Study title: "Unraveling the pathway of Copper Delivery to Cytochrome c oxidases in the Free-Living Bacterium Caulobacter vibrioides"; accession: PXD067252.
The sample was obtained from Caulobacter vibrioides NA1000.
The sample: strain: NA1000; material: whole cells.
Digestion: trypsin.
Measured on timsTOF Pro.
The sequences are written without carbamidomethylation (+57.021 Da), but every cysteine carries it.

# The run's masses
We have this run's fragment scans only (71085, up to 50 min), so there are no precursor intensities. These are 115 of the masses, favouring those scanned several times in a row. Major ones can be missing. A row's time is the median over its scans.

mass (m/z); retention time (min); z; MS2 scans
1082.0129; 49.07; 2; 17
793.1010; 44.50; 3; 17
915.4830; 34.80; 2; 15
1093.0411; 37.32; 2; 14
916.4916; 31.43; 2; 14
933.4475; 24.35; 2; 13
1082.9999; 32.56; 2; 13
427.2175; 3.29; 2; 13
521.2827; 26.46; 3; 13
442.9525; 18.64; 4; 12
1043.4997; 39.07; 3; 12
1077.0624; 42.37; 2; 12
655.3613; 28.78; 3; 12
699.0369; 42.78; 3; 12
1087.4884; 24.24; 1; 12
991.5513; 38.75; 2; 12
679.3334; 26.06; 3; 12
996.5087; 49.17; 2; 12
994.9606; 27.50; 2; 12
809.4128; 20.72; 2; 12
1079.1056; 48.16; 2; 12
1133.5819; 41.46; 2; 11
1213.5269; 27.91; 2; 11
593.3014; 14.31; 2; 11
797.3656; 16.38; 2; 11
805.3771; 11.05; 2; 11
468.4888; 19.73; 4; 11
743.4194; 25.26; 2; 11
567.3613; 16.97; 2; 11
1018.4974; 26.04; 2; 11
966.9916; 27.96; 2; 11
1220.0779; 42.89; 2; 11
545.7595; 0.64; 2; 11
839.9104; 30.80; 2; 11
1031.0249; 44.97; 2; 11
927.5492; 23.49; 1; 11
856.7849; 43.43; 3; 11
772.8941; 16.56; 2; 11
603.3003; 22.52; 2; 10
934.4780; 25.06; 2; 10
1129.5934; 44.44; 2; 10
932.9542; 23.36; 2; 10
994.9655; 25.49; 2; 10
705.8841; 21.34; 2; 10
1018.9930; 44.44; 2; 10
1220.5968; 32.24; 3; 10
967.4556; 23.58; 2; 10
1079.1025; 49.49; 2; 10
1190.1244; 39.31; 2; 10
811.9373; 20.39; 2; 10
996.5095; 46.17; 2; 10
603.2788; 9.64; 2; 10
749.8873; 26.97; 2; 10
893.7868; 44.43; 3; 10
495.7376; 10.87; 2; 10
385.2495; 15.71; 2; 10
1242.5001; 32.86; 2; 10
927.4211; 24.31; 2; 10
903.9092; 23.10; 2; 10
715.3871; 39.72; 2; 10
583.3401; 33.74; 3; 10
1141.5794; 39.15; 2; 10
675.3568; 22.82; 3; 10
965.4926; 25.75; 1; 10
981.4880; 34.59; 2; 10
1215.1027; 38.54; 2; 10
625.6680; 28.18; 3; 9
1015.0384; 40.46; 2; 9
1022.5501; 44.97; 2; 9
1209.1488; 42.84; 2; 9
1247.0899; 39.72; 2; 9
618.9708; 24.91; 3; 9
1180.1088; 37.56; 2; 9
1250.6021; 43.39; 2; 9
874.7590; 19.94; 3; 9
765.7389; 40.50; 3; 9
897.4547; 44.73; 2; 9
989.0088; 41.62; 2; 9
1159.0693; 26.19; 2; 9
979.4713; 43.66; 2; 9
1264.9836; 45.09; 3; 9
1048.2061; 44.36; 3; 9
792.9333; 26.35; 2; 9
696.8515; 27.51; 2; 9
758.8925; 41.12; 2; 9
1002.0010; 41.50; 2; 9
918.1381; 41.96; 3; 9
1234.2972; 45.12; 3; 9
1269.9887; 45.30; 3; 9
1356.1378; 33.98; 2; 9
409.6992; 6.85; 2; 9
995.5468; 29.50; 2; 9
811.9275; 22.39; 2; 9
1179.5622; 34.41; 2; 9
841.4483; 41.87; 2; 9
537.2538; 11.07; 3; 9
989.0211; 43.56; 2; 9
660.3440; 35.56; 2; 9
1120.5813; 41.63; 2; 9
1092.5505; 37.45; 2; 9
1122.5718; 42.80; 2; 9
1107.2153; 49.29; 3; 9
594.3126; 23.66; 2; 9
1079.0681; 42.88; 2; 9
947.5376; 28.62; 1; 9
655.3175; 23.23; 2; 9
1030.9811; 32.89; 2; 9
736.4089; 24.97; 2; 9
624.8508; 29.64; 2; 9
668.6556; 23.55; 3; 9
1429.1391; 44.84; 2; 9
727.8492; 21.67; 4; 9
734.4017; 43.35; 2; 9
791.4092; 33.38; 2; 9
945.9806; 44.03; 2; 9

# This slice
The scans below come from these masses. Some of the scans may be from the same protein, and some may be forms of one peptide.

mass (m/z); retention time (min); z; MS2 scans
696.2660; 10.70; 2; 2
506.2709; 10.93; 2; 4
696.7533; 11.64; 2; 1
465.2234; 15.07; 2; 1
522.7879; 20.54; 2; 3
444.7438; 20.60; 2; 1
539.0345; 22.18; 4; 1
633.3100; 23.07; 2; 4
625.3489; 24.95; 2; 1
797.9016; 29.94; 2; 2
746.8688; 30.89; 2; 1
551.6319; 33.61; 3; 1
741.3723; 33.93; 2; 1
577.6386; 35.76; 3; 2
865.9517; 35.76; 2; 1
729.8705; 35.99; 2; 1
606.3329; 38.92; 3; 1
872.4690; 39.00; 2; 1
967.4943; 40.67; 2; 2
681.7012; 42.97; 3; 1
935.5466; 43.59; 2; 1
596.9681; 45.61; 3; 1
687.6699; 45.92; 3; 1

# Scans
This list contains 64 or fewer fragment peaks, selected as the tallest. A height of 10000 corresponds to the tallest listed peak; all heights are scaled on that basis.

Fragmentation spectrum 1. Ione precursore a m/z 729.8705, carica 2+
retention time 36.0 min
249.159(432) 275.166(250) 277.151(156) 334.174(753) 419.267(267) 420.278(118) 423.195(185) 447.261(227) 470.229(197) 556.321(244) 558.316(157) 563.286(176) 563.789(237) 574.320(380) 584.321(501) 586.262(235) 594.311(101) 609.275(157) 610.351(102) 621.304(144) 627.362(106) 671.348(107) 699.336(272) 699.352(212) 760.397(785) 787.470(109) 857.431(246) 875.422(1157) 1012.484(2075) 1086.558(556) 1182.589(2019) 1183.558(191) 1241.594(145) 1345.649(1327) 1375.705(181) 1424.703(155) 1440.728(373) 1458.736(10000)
Marked peaks: 275.166 y3 +GAK, 574.320 y6 +GLE, 760.397 y7 +W, 875.422 y8 +D, 1012.484 y9 +H, 563.286 y10^2 +L, 1182.589 y11 +G, 1345.649 y12 +Y, 277.151 b2 +LY, 334.174 b3 +G, 447.261 b4 +L, 584.321 b5 +H, 699.352 b6 +D, 1241.594 b11, 621.304 b11^2, 857.431 y8-18, 249.159 a2, 419.267 a4, 556.321 a5, 671.348 a6, 1458.736 precursor, 423.195 internal GLHD, 563.789 y10^2 13C
Leading candidate: LYGLHDWGLEGAK
Confidence in the match: 99%
Other contenders: nothing close

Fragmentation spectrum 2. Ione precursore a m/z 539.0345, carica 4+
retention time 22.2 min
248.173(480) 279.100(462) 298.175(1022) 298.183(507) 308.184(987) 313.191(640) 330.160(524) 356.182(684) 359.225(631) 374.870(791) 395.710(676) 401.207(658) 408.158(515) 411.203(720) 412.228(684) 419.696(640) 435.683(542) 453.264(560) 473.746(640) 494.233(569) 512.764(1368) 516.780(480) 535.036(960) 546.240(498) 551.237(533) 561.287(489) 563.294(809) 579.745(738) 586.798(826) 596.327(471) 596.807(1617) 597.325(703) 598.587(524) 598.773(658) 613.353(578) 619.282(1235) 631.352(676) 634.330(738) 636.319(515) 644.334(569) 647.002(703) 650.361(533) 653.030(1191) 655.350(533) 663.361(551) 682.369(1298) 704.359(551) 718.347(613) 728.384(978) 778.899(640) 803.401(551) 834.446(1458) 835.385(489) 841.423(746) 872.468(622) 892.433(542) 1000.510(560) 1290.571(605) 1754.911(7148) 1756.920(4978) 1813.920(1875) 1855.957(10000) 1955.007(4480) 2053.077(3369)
Marked peaks: 597.325 y6
Leading candidate: TLVFAGAEAATPQALDAIEPAP
Confidence in the match: 60%
Other contenders: nothing close

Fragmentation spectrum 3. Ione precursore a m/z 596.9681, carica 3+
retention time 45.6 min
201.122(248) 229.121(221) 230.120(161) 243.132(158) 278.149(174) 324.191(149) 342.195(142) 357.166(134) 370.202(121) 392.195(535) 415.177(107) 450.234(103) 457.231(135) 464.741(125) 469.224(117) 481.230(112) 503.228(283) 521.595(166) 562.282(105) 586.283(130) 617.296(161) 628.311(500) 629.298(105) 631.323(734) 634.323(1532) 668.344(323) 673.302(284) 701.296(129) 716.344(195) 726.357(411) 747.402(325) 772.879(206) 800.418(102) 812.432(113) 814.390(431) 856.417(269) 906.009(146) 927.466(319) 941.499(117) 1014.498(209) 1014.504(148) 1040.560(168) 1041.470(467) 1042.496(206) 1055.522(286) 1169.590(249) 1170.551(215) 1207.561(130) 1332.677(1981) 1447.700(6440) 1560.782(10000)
Marked peaks: 278.149 y2 +MK, 392.195 y3 +N, 634.323 y5 +IE, 747.402 y6 +I, 631.323 y10^2, 1332.677 y11 +A, 1447.700 y12 +D, 1560.782 y13 +L, 229.121 b2 +DI, 457.231 b4 +LD, 856.417 b8, 1042.496 b9 +W, 503.228 y4-18, 617.296 y5-17, 324.191 b3-18, 201.122 a2, 1014.498 a9, 243.132 internal IE
Leading candidate: DILDAGRDWIIENMK
Confidence in the match: 99%
Other contenders: nothing close

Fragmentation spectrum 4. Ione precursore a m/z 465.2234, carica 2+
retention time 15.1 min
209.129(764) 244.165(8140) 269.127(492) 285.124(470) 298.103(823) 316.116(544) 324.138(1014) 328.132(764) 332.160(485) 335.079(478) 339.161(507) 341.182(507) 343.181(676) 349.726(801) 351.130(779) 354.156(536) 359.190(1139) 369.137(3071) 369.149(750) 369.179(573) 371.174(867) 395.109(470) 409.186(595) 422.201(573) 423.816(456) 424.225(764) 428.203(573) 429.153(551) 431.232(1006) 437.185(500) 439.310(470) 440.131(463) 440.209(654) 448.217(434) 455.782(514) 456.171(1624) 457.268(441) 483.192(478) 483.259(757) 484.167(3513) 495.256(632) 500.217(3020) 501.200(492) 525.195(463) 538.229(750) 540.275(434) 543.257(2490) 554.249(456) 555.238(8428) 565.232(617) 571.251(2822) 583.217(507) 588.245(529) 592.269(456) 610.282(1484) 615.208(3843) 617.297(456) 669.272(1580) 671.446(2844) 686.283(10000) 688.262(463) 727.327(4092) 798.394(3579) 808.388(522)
Marked peaks: 244.165 y2 +PK, 359.190 y3 +D, 798.394 y8, 332.160 b3 +MVT, 500.217 b5 +GE[Dehydrated], 571.251 b6 +A, 686.283 b7 +D, 341.182 y3-18, 371.174 b4-18, 543.257 a6, 298.103 internal E[Dehydrated]AD
Leading candidate: MVTGE[Dehydrated]ADPK
Confidence in the match: 45%
Other contenders: MVT[Dehydrated]GEADPK (30%); MVTGEAD[Dehydrated]PK (10%)
Same sequence; the site is what is uncertain.

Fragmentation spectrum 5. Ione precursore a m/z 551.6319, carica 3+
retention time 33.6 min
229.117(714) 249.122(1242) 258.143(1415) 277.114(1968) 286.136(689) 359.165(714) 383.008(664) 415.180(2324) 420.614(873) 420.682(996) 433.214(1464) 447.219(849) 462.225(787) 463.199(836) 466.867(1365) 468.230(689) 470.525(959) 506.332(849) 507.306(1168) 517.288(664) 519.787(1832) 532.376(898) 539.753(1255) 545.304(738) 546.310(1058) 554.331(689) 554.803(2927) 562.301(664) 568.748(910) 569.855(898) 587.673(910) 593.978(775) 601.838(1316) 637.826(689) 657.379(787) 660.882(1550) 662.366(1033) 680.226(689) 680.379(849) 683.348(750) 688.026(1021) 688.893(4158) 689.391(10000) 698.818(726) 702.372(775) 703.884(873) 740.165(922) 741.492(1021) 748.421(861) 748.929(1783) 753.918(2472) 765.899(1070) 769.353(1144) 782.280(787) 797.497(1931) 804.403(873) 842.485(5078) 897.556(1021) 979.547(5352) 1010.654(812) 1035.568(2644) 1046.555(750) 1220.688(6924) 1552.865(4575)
Marked peaks: 842.485 y8, 979.547 y9 +H, 1220.688 y12 +LAG, 688.893 y14^2 +GV, 680.379 y14-17^2, 249.122 a2
Leading candidate: FEGVLAGHGLNNAVVR
Confidence in the match: 90%
Other contenders: nothing close

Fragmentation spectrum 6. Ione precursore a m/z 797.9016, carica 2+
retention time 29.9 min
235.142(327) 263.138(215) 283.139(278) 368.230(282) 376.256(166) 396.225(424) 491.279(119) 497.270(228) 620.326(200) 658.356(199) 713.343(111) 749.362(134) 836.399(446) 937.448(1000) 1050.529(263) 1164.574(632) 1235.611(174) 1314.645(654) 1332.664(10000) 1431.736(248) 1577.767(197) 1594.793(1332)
Marked peaks: 937.448 y7, 1164.574 y9 +QV, 1332.664 y11 +AP, 1431.736 y12 +V, 263.138 b2 +YV, 658.356 b6, 1314.645 y11-18, 235.142 a2, 1594.793 precursor
Leading candidate: YVAPQVWAYREGR
Confidence in the match: 85%
Other contenders: nothing close

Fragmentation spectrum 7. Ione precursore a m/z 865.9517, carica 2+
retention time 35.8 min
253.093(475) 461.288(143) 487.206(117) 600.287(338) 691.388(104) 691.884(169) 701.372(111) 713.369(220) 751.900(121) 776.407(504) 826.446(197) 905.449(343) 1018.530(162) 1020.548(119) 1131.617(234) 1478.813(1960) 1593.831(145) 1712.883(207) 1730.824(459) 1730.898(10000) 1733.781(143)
Marked peaks: 776.407 y7, 905.449 y8 +E, 1018.530 y9 +I, 1131.617 y10 +L, 691.388 y12^2 +HL, 1478.813 y13 +P, 1593.831 y14 +D, 253.093 b2 +HD, 487.206 b4 +PH, 600.287 b5 +L, 713.369 b6 +L, 826.446 b7 +I, 701.372 y6-18, 1730.898 precursor, 461.288 internal PHLL, 691.884 y12^2 13C
Leading candidate: HDPHLLIEGCLIASR
Confidence in the match: 99%
Other contenders: nothing close

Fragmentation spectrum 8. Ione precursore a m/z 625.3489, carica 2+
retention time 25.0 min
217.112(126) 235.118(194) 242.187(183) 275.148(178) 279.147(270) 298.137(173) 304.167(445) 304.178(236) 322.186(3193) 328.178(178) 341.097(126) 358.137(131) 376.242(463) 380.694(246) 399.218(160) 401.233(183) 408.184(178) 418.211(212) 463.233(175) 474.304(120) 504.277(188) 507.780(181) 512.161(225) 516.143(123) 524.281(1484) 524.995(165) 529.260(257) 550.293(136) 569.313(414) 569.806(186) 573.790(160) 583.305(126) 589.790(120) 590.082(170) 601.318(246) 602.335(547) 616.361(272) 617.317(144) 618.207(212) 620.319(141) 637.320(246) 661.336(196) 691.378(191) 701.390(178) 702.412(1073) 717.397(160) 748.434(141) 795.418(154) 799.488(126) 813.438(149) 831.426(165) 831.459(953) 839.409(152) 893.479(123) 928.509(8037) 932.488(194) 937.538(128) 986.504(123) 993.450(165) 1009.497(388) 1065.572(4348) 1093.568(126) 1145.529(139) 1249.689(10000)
Marked peaks: 504.277 y4, 702.412 y6 +VV, 831.459 y7 +E, 928.509 y8 +P, 1065.572 y9 +H, 322.186 b3 +ALH, 813.438 y7-18, 524.281 y9-18^2, 304.178 b3-18, 401.233 b4-18, 1249.689 precursor, 235.118 internal HP, 463.233 internal HPEV
Leading candidate: ALHPEVVETVR
Confidence in the match: 99%
Other contenders: nothing close

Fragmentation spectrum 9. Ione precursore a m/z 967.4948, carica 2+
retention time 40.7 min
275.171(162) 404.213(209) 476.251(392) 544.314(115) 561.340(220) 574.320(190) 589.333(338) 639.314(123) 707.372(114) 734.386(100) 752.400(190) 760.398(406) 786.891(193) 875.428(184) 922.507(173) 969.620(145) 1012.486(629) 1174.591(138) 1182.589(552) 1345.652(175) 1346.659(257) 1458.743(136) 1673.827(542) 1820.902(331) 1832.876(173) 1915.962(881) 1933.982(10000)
Against scan 1, the neutral mass is about 475.25 Da heavier. Shared peaks include scan 1's y3, y6, y7, y8, y9, y11 and y12. Shifted by that mass: scan 1's b2 to 752.400 (b6 here), b4 to 922.507 (b8 here), b6 to 1174.591 (b10 here).
Marked peaks: 275.171 y3 +GAK, 404.213 y4 +E, 574.320 y6 +GL, 760.398 y7 +W, 875.428 y8 +D, 1012.486 y9 +H, 1182.589 y11 +GL, 1345.652 y12 +Y, 1458.743 y13 +L, 786.891 y14^2 +N, 1673.827 y15 +T, 1820.902 y16 +F, 476.251 b4, 589.333 b5 +L, 752.400 b6 +Y, 922.507 b8 +GL, 1174.591 b10 +HD, 734.386 b6-18, 561.340 a5, 1933.982 precursor, 1346.659 y12 13C
Leading candidate: IFTNLYGLHDWGLEGAK
Confidence in the match: 99%
Other contenders: nothing close

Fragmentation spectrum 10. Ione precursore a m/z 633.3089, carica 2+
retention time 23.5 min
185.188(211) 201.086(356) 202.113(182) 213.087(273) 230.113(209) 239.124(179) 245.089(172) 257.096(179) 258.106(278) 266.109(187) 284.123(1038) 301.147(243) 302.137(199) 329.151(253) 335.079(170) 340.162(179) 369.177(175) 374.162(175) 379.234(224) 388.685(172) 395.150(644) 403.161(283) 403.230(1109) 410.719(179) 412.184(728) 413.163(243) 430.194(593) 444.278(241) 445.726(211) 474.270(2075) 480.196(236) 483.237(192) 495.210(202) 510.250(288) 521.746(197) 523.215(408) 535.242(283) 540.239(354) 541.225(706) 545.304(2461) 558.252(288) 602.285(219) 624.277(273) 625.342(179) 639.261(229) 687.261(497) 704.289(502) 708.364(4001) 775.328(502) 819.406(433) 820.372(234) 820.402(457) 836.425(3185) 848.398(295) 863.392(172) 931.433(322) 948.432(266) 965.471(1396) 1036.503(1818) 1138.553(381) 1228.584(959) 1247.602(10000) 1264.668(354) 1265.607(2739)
Marked peaks: 403.230 y3 +LDR, 474.270 y4 +A, 545.304 y5 +A, 708.364 y6 +Y, 836.425 y7 +Q, 965.471 y8 +E, 483.237 y8^2, 1036.503 y9 +A, 230.113 b2 +QT, 301.147 b3 +A, 430.194 b4 +E, 558.252 b5 +Q, 863.392 b8 +YAA, 819.406 y7-17, 948.432 y8-17, 213.087 b2-17, 284.123 b3-17, 412.184 b4-18, 413.163 b4-17, 540.239 b5-18, 541.225 b5-17, 704.289 b6-17, 775.328 b7-17, 1265.607 precursor, 201.086 internal AE, 258.106 internal EQ, 302.137 internal TAE, 820.402 y7-17 13C
Leading candidate: QTAEQYAALDR
Confidence in the match: 99%
Other contenders: nothing close

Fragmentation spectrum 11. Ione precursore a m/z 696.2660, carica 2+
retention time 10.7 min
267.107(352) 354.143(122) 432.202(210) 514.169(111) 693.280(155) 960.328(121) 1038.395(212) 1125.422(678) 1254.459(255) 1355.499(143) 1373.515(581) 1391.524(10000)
Marked peaks: 432.202 y3 +PCR, 693.280 y5 +CT, 1038.395 y8 +CGQ, 1125.422 y9 +S, 1254.459 y10 +E, 267.107 b2 +HE, 354.143 b3 +S, 514.169 b4 +C, 960.328 b8, 1391.524 precursor
Leading candidate: HESCGQCTPCR
Confidence in the match: 99%
Other contenders: nothing close

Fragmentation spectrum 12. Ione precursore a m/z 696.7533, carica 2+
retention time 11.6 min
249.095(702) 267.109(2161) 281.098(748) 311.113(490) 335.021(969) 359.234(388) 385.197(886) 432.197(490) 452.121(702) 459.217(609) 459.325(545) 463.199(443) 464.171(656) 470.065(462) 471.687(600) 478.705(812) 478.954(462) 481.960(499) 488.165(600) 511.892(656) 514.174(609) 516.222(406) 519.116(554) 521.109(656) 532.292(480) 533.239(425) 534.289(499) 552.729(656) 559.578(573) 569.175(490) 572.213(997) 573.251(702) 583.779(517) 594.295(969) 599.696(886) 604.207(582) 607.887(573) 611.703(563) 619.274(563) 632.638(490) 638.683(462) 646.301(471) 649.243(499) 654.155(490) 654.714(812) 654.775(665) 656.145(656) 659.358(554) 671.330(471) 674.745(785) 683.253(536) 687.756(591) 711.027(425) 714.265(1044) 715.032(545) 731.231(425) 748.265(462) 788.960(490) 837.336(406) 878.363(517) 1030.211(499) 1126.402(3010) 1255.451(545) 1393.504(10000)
Against scan 11, this peptide measures about 0.97 Da heavier. Recurring here: that scan's b2, b4 and y3. Shifted by that mass: that scan's y9 to 1126.402, y10 to 1255.451.
Marked peaks: 432.197 y3 +PCR, 1126.402 y9, 1255.451 y10 +E, 267.109 b2 +HE, 514.174 b4 +SC, 516.222 y4-17, 249.095 b2-18, 687.756 precursor-18^2
Leading candidate: HESCGQ[Deamidated]CTPCR
Confidence in the match: 50%
Other contenders: nothing close

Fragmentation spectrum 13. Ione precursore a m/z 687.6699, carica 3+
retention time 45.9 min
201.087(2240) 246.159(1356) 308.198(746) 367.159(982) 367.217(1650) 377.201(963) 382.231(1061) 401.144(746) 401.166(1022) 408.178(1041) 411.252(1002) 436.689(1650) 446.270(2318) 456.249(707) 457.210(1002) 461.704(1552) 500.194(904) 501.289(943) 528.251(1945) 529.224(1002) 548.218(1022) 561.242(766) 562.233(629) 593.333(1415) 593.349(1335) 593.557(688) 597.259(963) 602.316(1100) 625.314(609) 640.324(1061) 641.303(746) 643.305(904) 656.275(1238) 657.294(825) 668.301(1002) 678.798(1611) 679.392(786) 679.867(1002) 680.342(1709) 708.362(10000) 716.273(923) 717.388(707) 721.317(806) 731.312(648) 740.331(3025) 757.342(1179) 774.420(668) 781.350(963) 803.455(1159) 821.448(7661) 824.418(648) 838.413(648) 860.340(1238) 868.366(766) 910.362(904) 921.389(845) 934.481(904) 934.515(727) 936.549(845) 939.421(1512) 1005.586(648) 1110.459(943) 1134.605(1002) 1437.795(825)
Marked peaks: 246.159 y2 +AR, 446.270 y4 +LS, 593.333 y5 +F, 708.362 y6 +D, 821.448 y7 +L, 934.515 y8 +L, 1005.586 y9 +A, 1134.605 y10 +E, 401.144 b4, 803.455 y7-18
Leading candidate: GMPDPSEAAAEALLDFLSAR
Confidence in the match: 90%
Other contenders: nothing close

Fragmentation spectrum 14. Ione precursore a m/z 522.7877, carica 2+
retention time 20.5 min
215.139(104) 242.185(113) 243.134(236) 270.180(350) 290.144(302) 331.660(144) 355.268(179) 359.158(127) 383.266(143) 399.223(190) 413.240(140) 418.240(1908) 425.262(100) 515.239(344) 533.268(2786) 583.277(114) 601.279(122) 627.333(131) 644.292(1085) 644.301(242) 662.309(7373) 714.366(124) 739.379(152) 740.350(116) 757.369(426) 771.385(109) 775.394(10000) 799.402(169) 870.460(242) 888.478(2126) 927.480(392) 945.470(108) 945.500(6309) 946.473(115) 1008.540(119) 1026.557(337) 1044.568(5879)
Marked peaks: 290.144 y2 +DR, 418.240 y3 +K, 533.268 y4 +D, 662.309 y5 +E, 331.660 y5^2, 775.394 y6 +L, 888.478 y7 +I, 945.500 y8 +G, 270.180 b3 +VGI, 383.266 b4 +L, 627.333 b6 +ED, 870.460 b8 +KD, 644.301 y5-18, 927.480 y8-18, 242.185 a3, 355.268 a4, 1044.568 precursor, 215.139 internal LE-28, 243.134 internal LE, 359.158 internal DKD, 413.240 internal GILE
Leading candidate: VGILEDKDR
Confidence in the match: 99%
Other contenders: nothing close

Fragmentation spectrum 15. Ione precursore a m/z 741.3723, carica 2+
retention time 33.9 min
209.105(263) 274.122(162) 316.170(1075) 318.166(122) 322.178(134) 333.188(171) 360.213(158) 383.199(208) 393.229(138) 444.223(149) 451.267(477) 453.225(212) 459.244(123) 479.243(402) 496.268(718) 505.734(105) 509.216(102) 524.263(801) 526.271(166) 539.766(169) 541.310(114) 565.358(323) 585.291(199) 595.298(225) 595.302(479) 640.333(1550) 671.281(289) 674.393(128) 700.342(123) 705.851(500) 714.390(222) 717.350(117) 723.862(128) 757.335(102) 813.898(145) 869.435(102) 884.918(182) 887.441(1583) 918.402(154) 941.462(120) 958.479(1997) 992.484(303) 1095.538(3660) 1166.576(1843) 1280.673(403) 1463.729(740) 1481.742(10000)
Marked peaks: 451.267 y3 +YIR, 887.441 y6 +CYI, 444.223 y6^2, 958.479 y7 +A, 1095.538 y8 +H, 1166.576 y9 +A, 640.333 y10^2 +L, 705.851 y11^2 +M, 316.170 b3 +AML, 524.263 b5 +AH, 595.302 b6 +A, 918.402 b8 +CY, 941.462 y7-17, 539.766 y8-17^2, 496.268 a5, 1481.742 precursor, 453.225 internal MLAH
Leading candidate: AMLAHACYIYIR
Confidence in the match: 99%
Other contenders: nothing close

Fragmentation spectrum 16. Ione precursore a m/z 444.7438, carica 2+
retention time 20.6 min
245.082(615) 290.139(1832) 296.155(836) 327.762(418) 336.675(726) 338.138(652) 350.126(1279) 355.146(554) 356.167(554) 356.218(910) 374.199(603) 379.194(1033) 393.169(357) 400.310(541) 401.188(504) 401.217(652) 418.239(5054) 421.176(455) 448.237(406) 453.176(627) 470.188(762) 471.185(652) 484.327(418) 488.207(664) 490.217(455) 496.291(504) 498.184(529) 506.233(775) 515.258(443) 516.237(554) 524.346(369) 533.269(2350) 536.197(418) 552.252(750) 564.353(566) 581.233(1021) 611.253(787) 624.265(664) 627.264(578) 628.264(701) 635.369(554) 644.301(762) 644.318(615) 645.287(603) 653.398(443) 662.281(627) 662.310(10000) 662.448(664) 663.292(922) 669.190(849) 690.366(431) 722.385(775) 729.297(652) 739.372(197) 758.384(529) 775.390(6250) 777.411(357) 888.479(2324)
Compared with scan 14, this peptide measures about 156.09 Da lighter. Recurring here: that scan's y3, y4, y5 and y6.
Marked peaks: 418.239 y3 +KDR, 533.269 y4 +D, 662.310 y5 +E, 775.390 y6 +L, 356.218 b3 +ILE, 401.217 y3-17, 515.258 y4-18, 516.237 y4-17, 644.301 y5-18, 645.287 y5-17, 379.194 y6-18^2, 888.479 precursor
Leading candidate: ILEDKDR
Confidence in the match: 98%
Other contenders: nothing close

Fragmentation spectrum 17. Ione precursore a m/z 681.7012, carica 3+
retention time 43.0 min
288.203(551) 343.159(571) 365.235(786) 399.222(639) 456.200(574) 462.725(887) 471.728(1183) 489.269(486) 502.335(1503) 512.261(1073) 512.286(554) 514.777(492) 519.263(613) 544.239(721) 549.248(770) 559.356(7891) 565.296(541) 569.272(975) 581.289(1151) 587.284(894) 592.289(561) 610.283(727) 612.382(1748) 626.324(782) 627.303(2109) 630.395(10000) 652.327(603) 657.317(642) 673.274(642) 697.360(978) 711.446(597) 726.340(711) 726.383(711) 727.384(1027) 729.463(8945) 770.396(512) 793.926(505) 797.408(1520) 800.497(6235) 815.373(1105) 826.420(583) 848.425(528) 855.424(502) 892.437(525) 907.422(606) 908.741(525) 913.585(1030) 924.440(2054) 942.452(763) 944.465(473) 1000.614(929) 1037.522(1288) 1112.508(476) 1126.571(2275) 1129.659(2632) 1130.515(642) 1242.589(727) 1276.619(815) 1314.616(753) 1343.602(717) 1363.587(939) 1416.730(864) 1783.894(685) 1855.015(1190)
Marked peaks: 288.203 y2 +LR, 502.335 y4 +TI, 559.356 y5 +G, 630.395 y6 +A, 729.463 y7 +V, 365.235 y7^2, 800.497 y8 +A, 913.585 y9 +I, 1000.614 y10 +S, 1129.659 y11 +E, 1855.015 y18, 587.284 b6, 815.373 b8 +NN, 1130.515 b11 +VES, 612.382 y6-18, 711.446 y7-18, 569.272 b6-18, 1112.508 b11-18, 343.159 internal NVE, 399.222 internal PTTV
Leading candidate: GMPTTVNNVESIAVAGTILR
Confidence in the match: 99%
Other contenders: nothing close

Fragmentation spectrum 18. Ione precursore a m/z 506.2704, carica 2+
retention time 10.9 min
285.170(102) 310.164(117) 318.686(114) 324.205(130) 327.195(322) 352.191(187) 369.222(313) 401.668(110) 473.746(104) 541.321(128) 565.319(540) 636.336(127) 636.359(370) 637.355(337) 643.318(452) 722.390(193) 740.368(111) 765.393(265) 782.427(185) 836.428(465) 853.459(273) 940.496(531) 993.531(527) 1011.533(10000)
Marked peaks: 369.222 y3 +PPR, 327.195 y6^2 +AGR, 782.427 y7 +E, 853.459 y8 +A, 940.496 y9 +S, 643.318 b7, 740.368 b8 +P, 352.191 y3-17, 565.319 y5-17, 636.359 y6-17, 318.686 y6-17^2, 765.393 y7-17, 836.428 y8-17, 1011.533 precursor
Leading candidate: ASAEAGRPPR
Confidence in the match: 99%
Other contenders: nothing close

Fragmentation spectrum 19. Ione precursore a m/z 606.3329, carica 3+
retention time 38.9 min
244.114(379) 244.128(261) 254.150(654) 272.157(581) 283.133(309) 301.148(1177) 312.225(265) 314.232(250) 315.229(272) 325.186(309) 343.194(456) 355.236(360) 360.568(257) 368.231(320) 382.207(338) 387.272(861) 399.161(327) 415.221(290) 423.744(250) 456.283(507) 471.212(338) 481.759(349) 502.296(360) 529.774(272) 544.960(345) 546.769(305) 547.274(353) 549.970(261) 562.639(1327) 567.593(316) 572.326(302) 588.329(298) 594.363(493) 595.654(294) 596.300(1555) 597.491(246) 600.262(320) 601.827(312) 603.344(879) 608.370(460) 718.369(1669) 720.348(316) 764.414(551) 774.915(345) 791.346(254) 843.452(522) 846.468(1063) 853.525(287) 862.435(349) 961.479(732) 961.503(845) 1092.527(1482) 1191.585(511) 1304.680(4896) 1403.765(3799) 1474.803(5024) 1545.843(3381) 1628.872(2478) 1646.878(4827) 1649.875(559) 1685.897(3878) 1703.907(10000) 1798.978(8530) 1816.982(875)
Marked peaks: 387.272 y3 +LVR, 502.296 y4 +D, 603.344 y5 +T, 718.369 y6 +D, 846.468 y7 +K, 423.744 y7^2, 961.503 y8 +D, 1092.527 y9 +M, 546.769 y9^2, 1191.585 y10 +V, 596.300 y10^2, 1304.680 y11 +I, 1403.765 y12 +V, 1474.803 y13 +A, 1545.843 y14 +A, 1646.878 y15 +T, 1703.907 y16 +G, 272.157 b3 +LGT, 343.194 b4 +A, 415.221 y7-17^2, 764.414 y14-18^2, 1628.872 y15-18, 1685.897 y16-18, 843.452 y16-18^2, 254.150 b3-18, 325.186 b4-18, 608.370 b7-18, 1816.982 precursor, 244.128 internal DK, 301.148 internal GTAA, 312.225 internal VIV, 547.274 y9^2 13C
Leading candidate: LGTAAVIVMDKDTDLVR
Confidence in the match: 99%
Other contenders: nothing close

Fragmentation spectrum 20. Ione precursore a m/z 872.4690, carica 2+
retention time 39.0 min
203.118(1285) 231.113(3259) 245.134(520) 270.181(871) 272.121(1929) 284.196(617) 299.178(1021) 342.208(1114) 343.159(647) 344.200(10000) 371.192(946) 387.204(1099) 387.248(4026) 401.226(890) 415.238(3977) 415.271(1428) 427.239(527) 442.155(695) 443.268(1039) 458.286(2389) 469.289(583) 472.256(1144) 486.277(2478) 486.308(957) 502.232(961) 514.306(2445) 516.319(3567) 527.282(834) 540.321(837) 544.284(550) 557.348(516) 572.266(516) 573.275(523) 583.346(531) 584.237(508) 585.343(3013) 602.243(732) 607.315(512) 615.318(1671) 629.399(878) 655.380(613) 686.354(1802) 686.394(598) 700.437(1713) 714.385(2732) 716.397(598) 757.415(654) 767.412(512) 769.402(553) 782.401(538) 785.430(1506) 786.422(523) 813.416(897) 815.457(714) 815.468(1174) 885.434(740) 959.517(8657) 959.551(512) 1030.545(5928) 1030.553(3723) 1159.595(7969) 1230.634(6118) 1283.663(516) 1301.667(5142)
Marked peaks: 516.319 y6, 629.399 y7 +L, 700.437 y8 +A, 815.457 y9 +D, 959.517 y11 +SG, 1030.553 y12 +A, 1159.595 y13 +E, 1230.634 y14 +A, 1301.667 y15 +A, 757.415 y17^2 +LV, 344.200 b3 +VML, 443.268 b4 +V, 514.306 b5 +A, 585.343 b6 +A, 714.385 b7 +E, 785.430 b8 +A, 1283.663 y15-18, 767.412 b8-18, 203.118 a2, 415.271 a4, 486.308 a5, 557.348 a6, 686.394 a7, 245.134 internal ML, 284.196 internal LVA, 343.159 internal AAEA, 371.192 internal VAAE, 415.238 internal MLVA
Leading candidate: VMLVAAEASGDALGAGLAK
Confidence in the match: 99%
Other contenders: nothing close

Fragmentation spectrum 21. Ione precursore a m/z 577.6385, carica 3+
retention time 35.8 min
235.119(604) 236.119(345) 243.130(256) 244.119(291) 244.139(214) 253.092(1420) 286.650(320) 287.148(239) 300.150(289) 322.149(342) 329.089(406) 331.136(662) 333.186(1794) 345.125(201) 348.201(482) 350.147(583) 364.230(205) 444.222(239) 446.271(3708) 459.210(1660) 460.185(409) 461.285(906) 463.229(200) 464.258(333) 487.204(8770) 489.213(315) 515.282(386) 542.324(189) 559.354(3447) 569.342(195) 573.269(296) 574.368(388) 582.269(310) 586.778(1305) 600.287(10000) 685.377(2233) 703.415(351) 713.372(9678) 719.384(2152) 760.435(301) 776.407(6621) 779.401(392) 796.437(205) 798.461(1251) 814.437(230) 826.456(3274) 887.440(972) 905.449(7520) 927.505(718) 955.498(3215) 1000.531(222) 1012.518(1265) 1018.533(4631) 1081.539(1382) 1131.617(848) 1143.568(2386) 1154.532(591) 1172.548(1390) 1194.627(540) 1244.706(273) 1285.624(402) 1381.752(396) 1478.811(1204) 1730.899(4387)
Same neutral mass as scan 7, in a different charge state and at about the same time. Recurring here: that scan's b5, b6, b7, y7, y8, y9, y10 and y13.
Marked peaks: 333.186 y3 +ASR, 446.271 y4 +I, 559.354 y5 +L, 719.384 y6 +C, 776.407 y7 +G, 905.449 y8 +E, 1018.533 y9 +I, 1131.617 y10 +L, 1244.706 y11 +L, 1381.752 y12 +H, 1478.811 y13 +P, 253.092 b2 +HD, 350.147 b3 +P, 487.204 b4 +H, 600.287 b5 +L, 713.372 b6 +L, 826.456 b7 +I, 955.498 b8 +E, 1012.518 b9 +G, 1172.548 b10 +C, 586.778 b10^2, 1285.624 b11 +L, 244.139 y2-18, 542.324 y5-17, 887.440 y8-18, 444.222 y8-18^2, 1000.531 y9-18, 1154.532 b10-18, 322.149 a3, 459.210 a4, 685.377 a6, 798.461 a7, 927.505 a8, 1730.899 precursor, 235.119 internal PH, 348.201 internal PHL, 364.230 internal HLL, 460.185 internal IEGC, 461.285 internal PHLL, 463.229 internal DPHL, 574.368 internal PHLLI, 703.415 internal PHLLIE
Leading candidate: HDPHLLIEGCLIASR
Confidence in the match: 99%
Other contenders: nothing close

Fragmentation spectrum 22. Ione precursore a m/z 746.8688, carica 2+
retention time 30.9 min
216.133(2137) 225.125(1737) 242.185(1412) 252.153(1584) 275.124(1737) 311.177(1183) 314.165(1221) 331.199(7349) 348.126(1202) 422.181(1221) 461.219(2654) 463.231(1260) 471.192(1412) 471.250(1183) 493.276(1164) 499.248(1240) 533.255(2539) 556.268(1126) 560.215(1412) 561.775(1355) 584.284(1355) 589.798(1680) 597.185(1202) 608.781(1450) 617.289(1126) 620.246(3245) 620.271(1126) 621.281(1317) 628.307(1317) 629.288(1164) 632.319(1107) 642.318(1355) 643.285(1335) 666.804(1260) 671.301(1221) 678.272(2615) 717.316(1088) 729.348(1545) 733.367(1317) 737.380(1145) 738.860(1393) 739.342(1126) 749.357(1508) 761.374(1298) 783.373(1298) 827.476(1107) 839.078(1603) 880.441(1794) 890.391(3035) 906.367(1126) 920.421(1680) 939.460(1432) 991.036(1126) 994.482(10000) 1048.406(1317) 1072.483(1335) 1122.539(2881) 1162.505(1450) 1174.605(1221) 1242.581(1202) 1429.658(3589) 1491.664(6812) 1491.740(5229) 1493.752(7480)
Marked peaks: 632.319 y5, 733.367 y6 +T, 880.441 y7 +F, 994.482 y9 +GG, 1122.539 y10 +Q, 561.775 y10^2, 499.248 b5, 556.268 b6 +G, 242.185 y2-18, 920.421 y8-17, 617.289 y11-18^2
Leading candidate: AGLEQGGFTQDELK
Confidence in the match: 90%
Other contenders: nothing close

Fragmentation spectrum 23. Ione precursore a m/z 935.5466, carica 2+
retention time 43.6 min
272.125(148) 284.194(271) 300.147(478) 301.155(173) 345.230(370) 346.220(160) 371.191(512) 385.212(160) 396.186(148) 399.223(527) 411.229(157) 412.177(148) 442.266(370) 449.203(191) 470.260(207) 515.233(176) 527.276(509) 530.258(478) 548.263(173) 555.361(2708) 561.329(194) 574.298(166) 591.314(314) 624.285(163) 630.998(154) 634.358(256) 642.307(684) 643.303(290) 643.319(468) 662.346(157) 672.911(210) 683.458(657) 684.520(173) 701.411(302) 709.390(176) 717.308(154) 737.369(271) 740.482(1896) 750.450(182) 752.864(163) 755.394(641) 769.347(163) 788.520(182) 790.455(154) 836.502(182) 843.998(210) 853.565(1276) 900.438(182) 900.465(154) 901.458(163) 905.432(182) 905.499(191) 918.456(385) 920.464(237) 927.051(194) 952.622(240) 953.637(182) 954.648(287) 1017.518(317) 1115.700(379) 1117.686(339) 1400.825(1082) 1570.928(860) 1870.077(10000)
Marked peaks: 345.230 y3 +IGR, 555.361 y5 +PI, 683.458 y6 +K, 740.482 y7 +G, 853.565 y8 +L, 952.622 y9 +V, 1115.700 y10 +Y, 1400.825 y13 +GDL, 750.450 y14^2 +V, 1570.928 y15 +A, 371.191 b4, 470.260 b5 +V, 527.276 b6 +G, 642.307 b7 +D, 755.394 b8 +L, 918.456 b9 +Y, 1017.518 b10 +V, 900.438 b9-18, 442.266 a5, 1870.077 precursor, 272.125 internal VGD, 284.194 internal IIG, 399.223 internal LDAV, 449.203 internal GDLY
Leading candidate: ALDAVGDLYVLGKPIIGR
Confidence in the match: 99%
Other contenders: nothing close

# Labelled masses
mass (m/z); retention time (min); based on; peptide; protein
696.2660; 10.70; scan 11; HESCGQCTPCR; nuoF
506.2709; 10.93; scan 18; ASAEAGRPPR; PadR-family transcriptional regulator (A0A0H3CCX3)
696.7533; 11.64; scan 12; HESCGQ[Deamidated]CTPCR (uncertain); nuoF, if the peptide is right
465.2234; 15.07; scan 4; MVTGE[Dehydrated]ADPK (site uncertain); nuoF
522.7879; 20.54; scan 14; VGILEDKDR; nuoF
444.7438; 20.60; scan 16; ILEDKDR; nuoF
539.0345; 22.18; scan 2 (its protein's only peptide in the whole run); TLVFAGAEAATPQALDAIEPAP (uncertain); Uncharacterized protein (A0A0H3C8W1), if the peptide is right (rests on one peptide)
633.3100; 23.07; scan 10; QTAEQYAALDR; lpxB
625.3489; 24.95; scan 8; ALHPEVVETVR; 3-oxoadipate enol-lactonase/4-carboxymuconolactone decarboxylase (A0A0H3C984)
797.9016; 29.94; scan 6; YVAPQVWAYREGR; lpxB
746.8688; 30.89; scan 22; AGLEQGGFTQDELK; 3-oxoadipate enol-lactonase/4-carboxymuconolactone decarboxylase (A0A0H3C984)
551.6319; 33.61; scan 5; FEGVLAGHGLNNAVVR; lpxC
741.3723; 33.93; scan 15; AMLAHACYIYIR; nuoF
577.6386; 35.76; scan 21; HDPHLLIEGCLIASR; nuoF
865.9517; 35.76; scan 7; HDPHLLIEGCLIASR; nuoF
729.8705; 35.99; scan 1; LYGLHDWGLEGAK; nuoF
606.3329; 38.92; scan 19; LGTAAVIVMDKDTDLVR; nuoF
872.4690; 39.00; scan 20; VMLVAAEASGDALGAGLAK; lpxB
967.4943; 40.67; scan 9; IFTNLYGLHDWGLEGAK; nuoF
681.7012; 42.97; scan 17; GMPTTVNNVESIAVAGTILR; nuoF
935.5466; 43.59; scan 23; ALDAVGDLYVLGKPIIGR; lpxC
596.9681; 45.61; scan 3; DILDAGRDWIIENMK; nuoF
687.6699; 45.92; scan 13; GMPDPSEAAAEALLDFLSAR; lpxB

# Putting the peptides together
- Scans 1, 3, 4, 7, 9, 11, 14, 15, 16, 17, 19 and 21: 11 peptides of NADH-quinone oxidoreductase subunit F (nuoF, A0A0H3C9B9). These scans cover residues 2-27, 37-51, 104-130, 207-226, 319-335, 346-356 and 369-377 of its 439 residues. Scan 12 may belong here too.
- Scans 5 and 23: 2 peptides of UDP-3-O-acyl-N-acetylglucosamine deacetylase (lpxC, A0A0H3C9F2). These scans cover residues 243-276 of its 298 residues.
- Scans 6, 10, 13 and 20: 4 peptides of Lipid-A-disaccharide synthase (lpxB, A0A0H3C7X4). These scans cover residues 11-29, 125-137, 358-368 and 372-391 of its 398 residues.
- Scans 8 and 22: 2 peptides of 3-oxoadipate enol-lactonase/4-carboxymuconolactone decarboxylase (CCNA_02494, A0A0H3C984). These scans cover residues 159-169 and 350-363 of its 393 residues.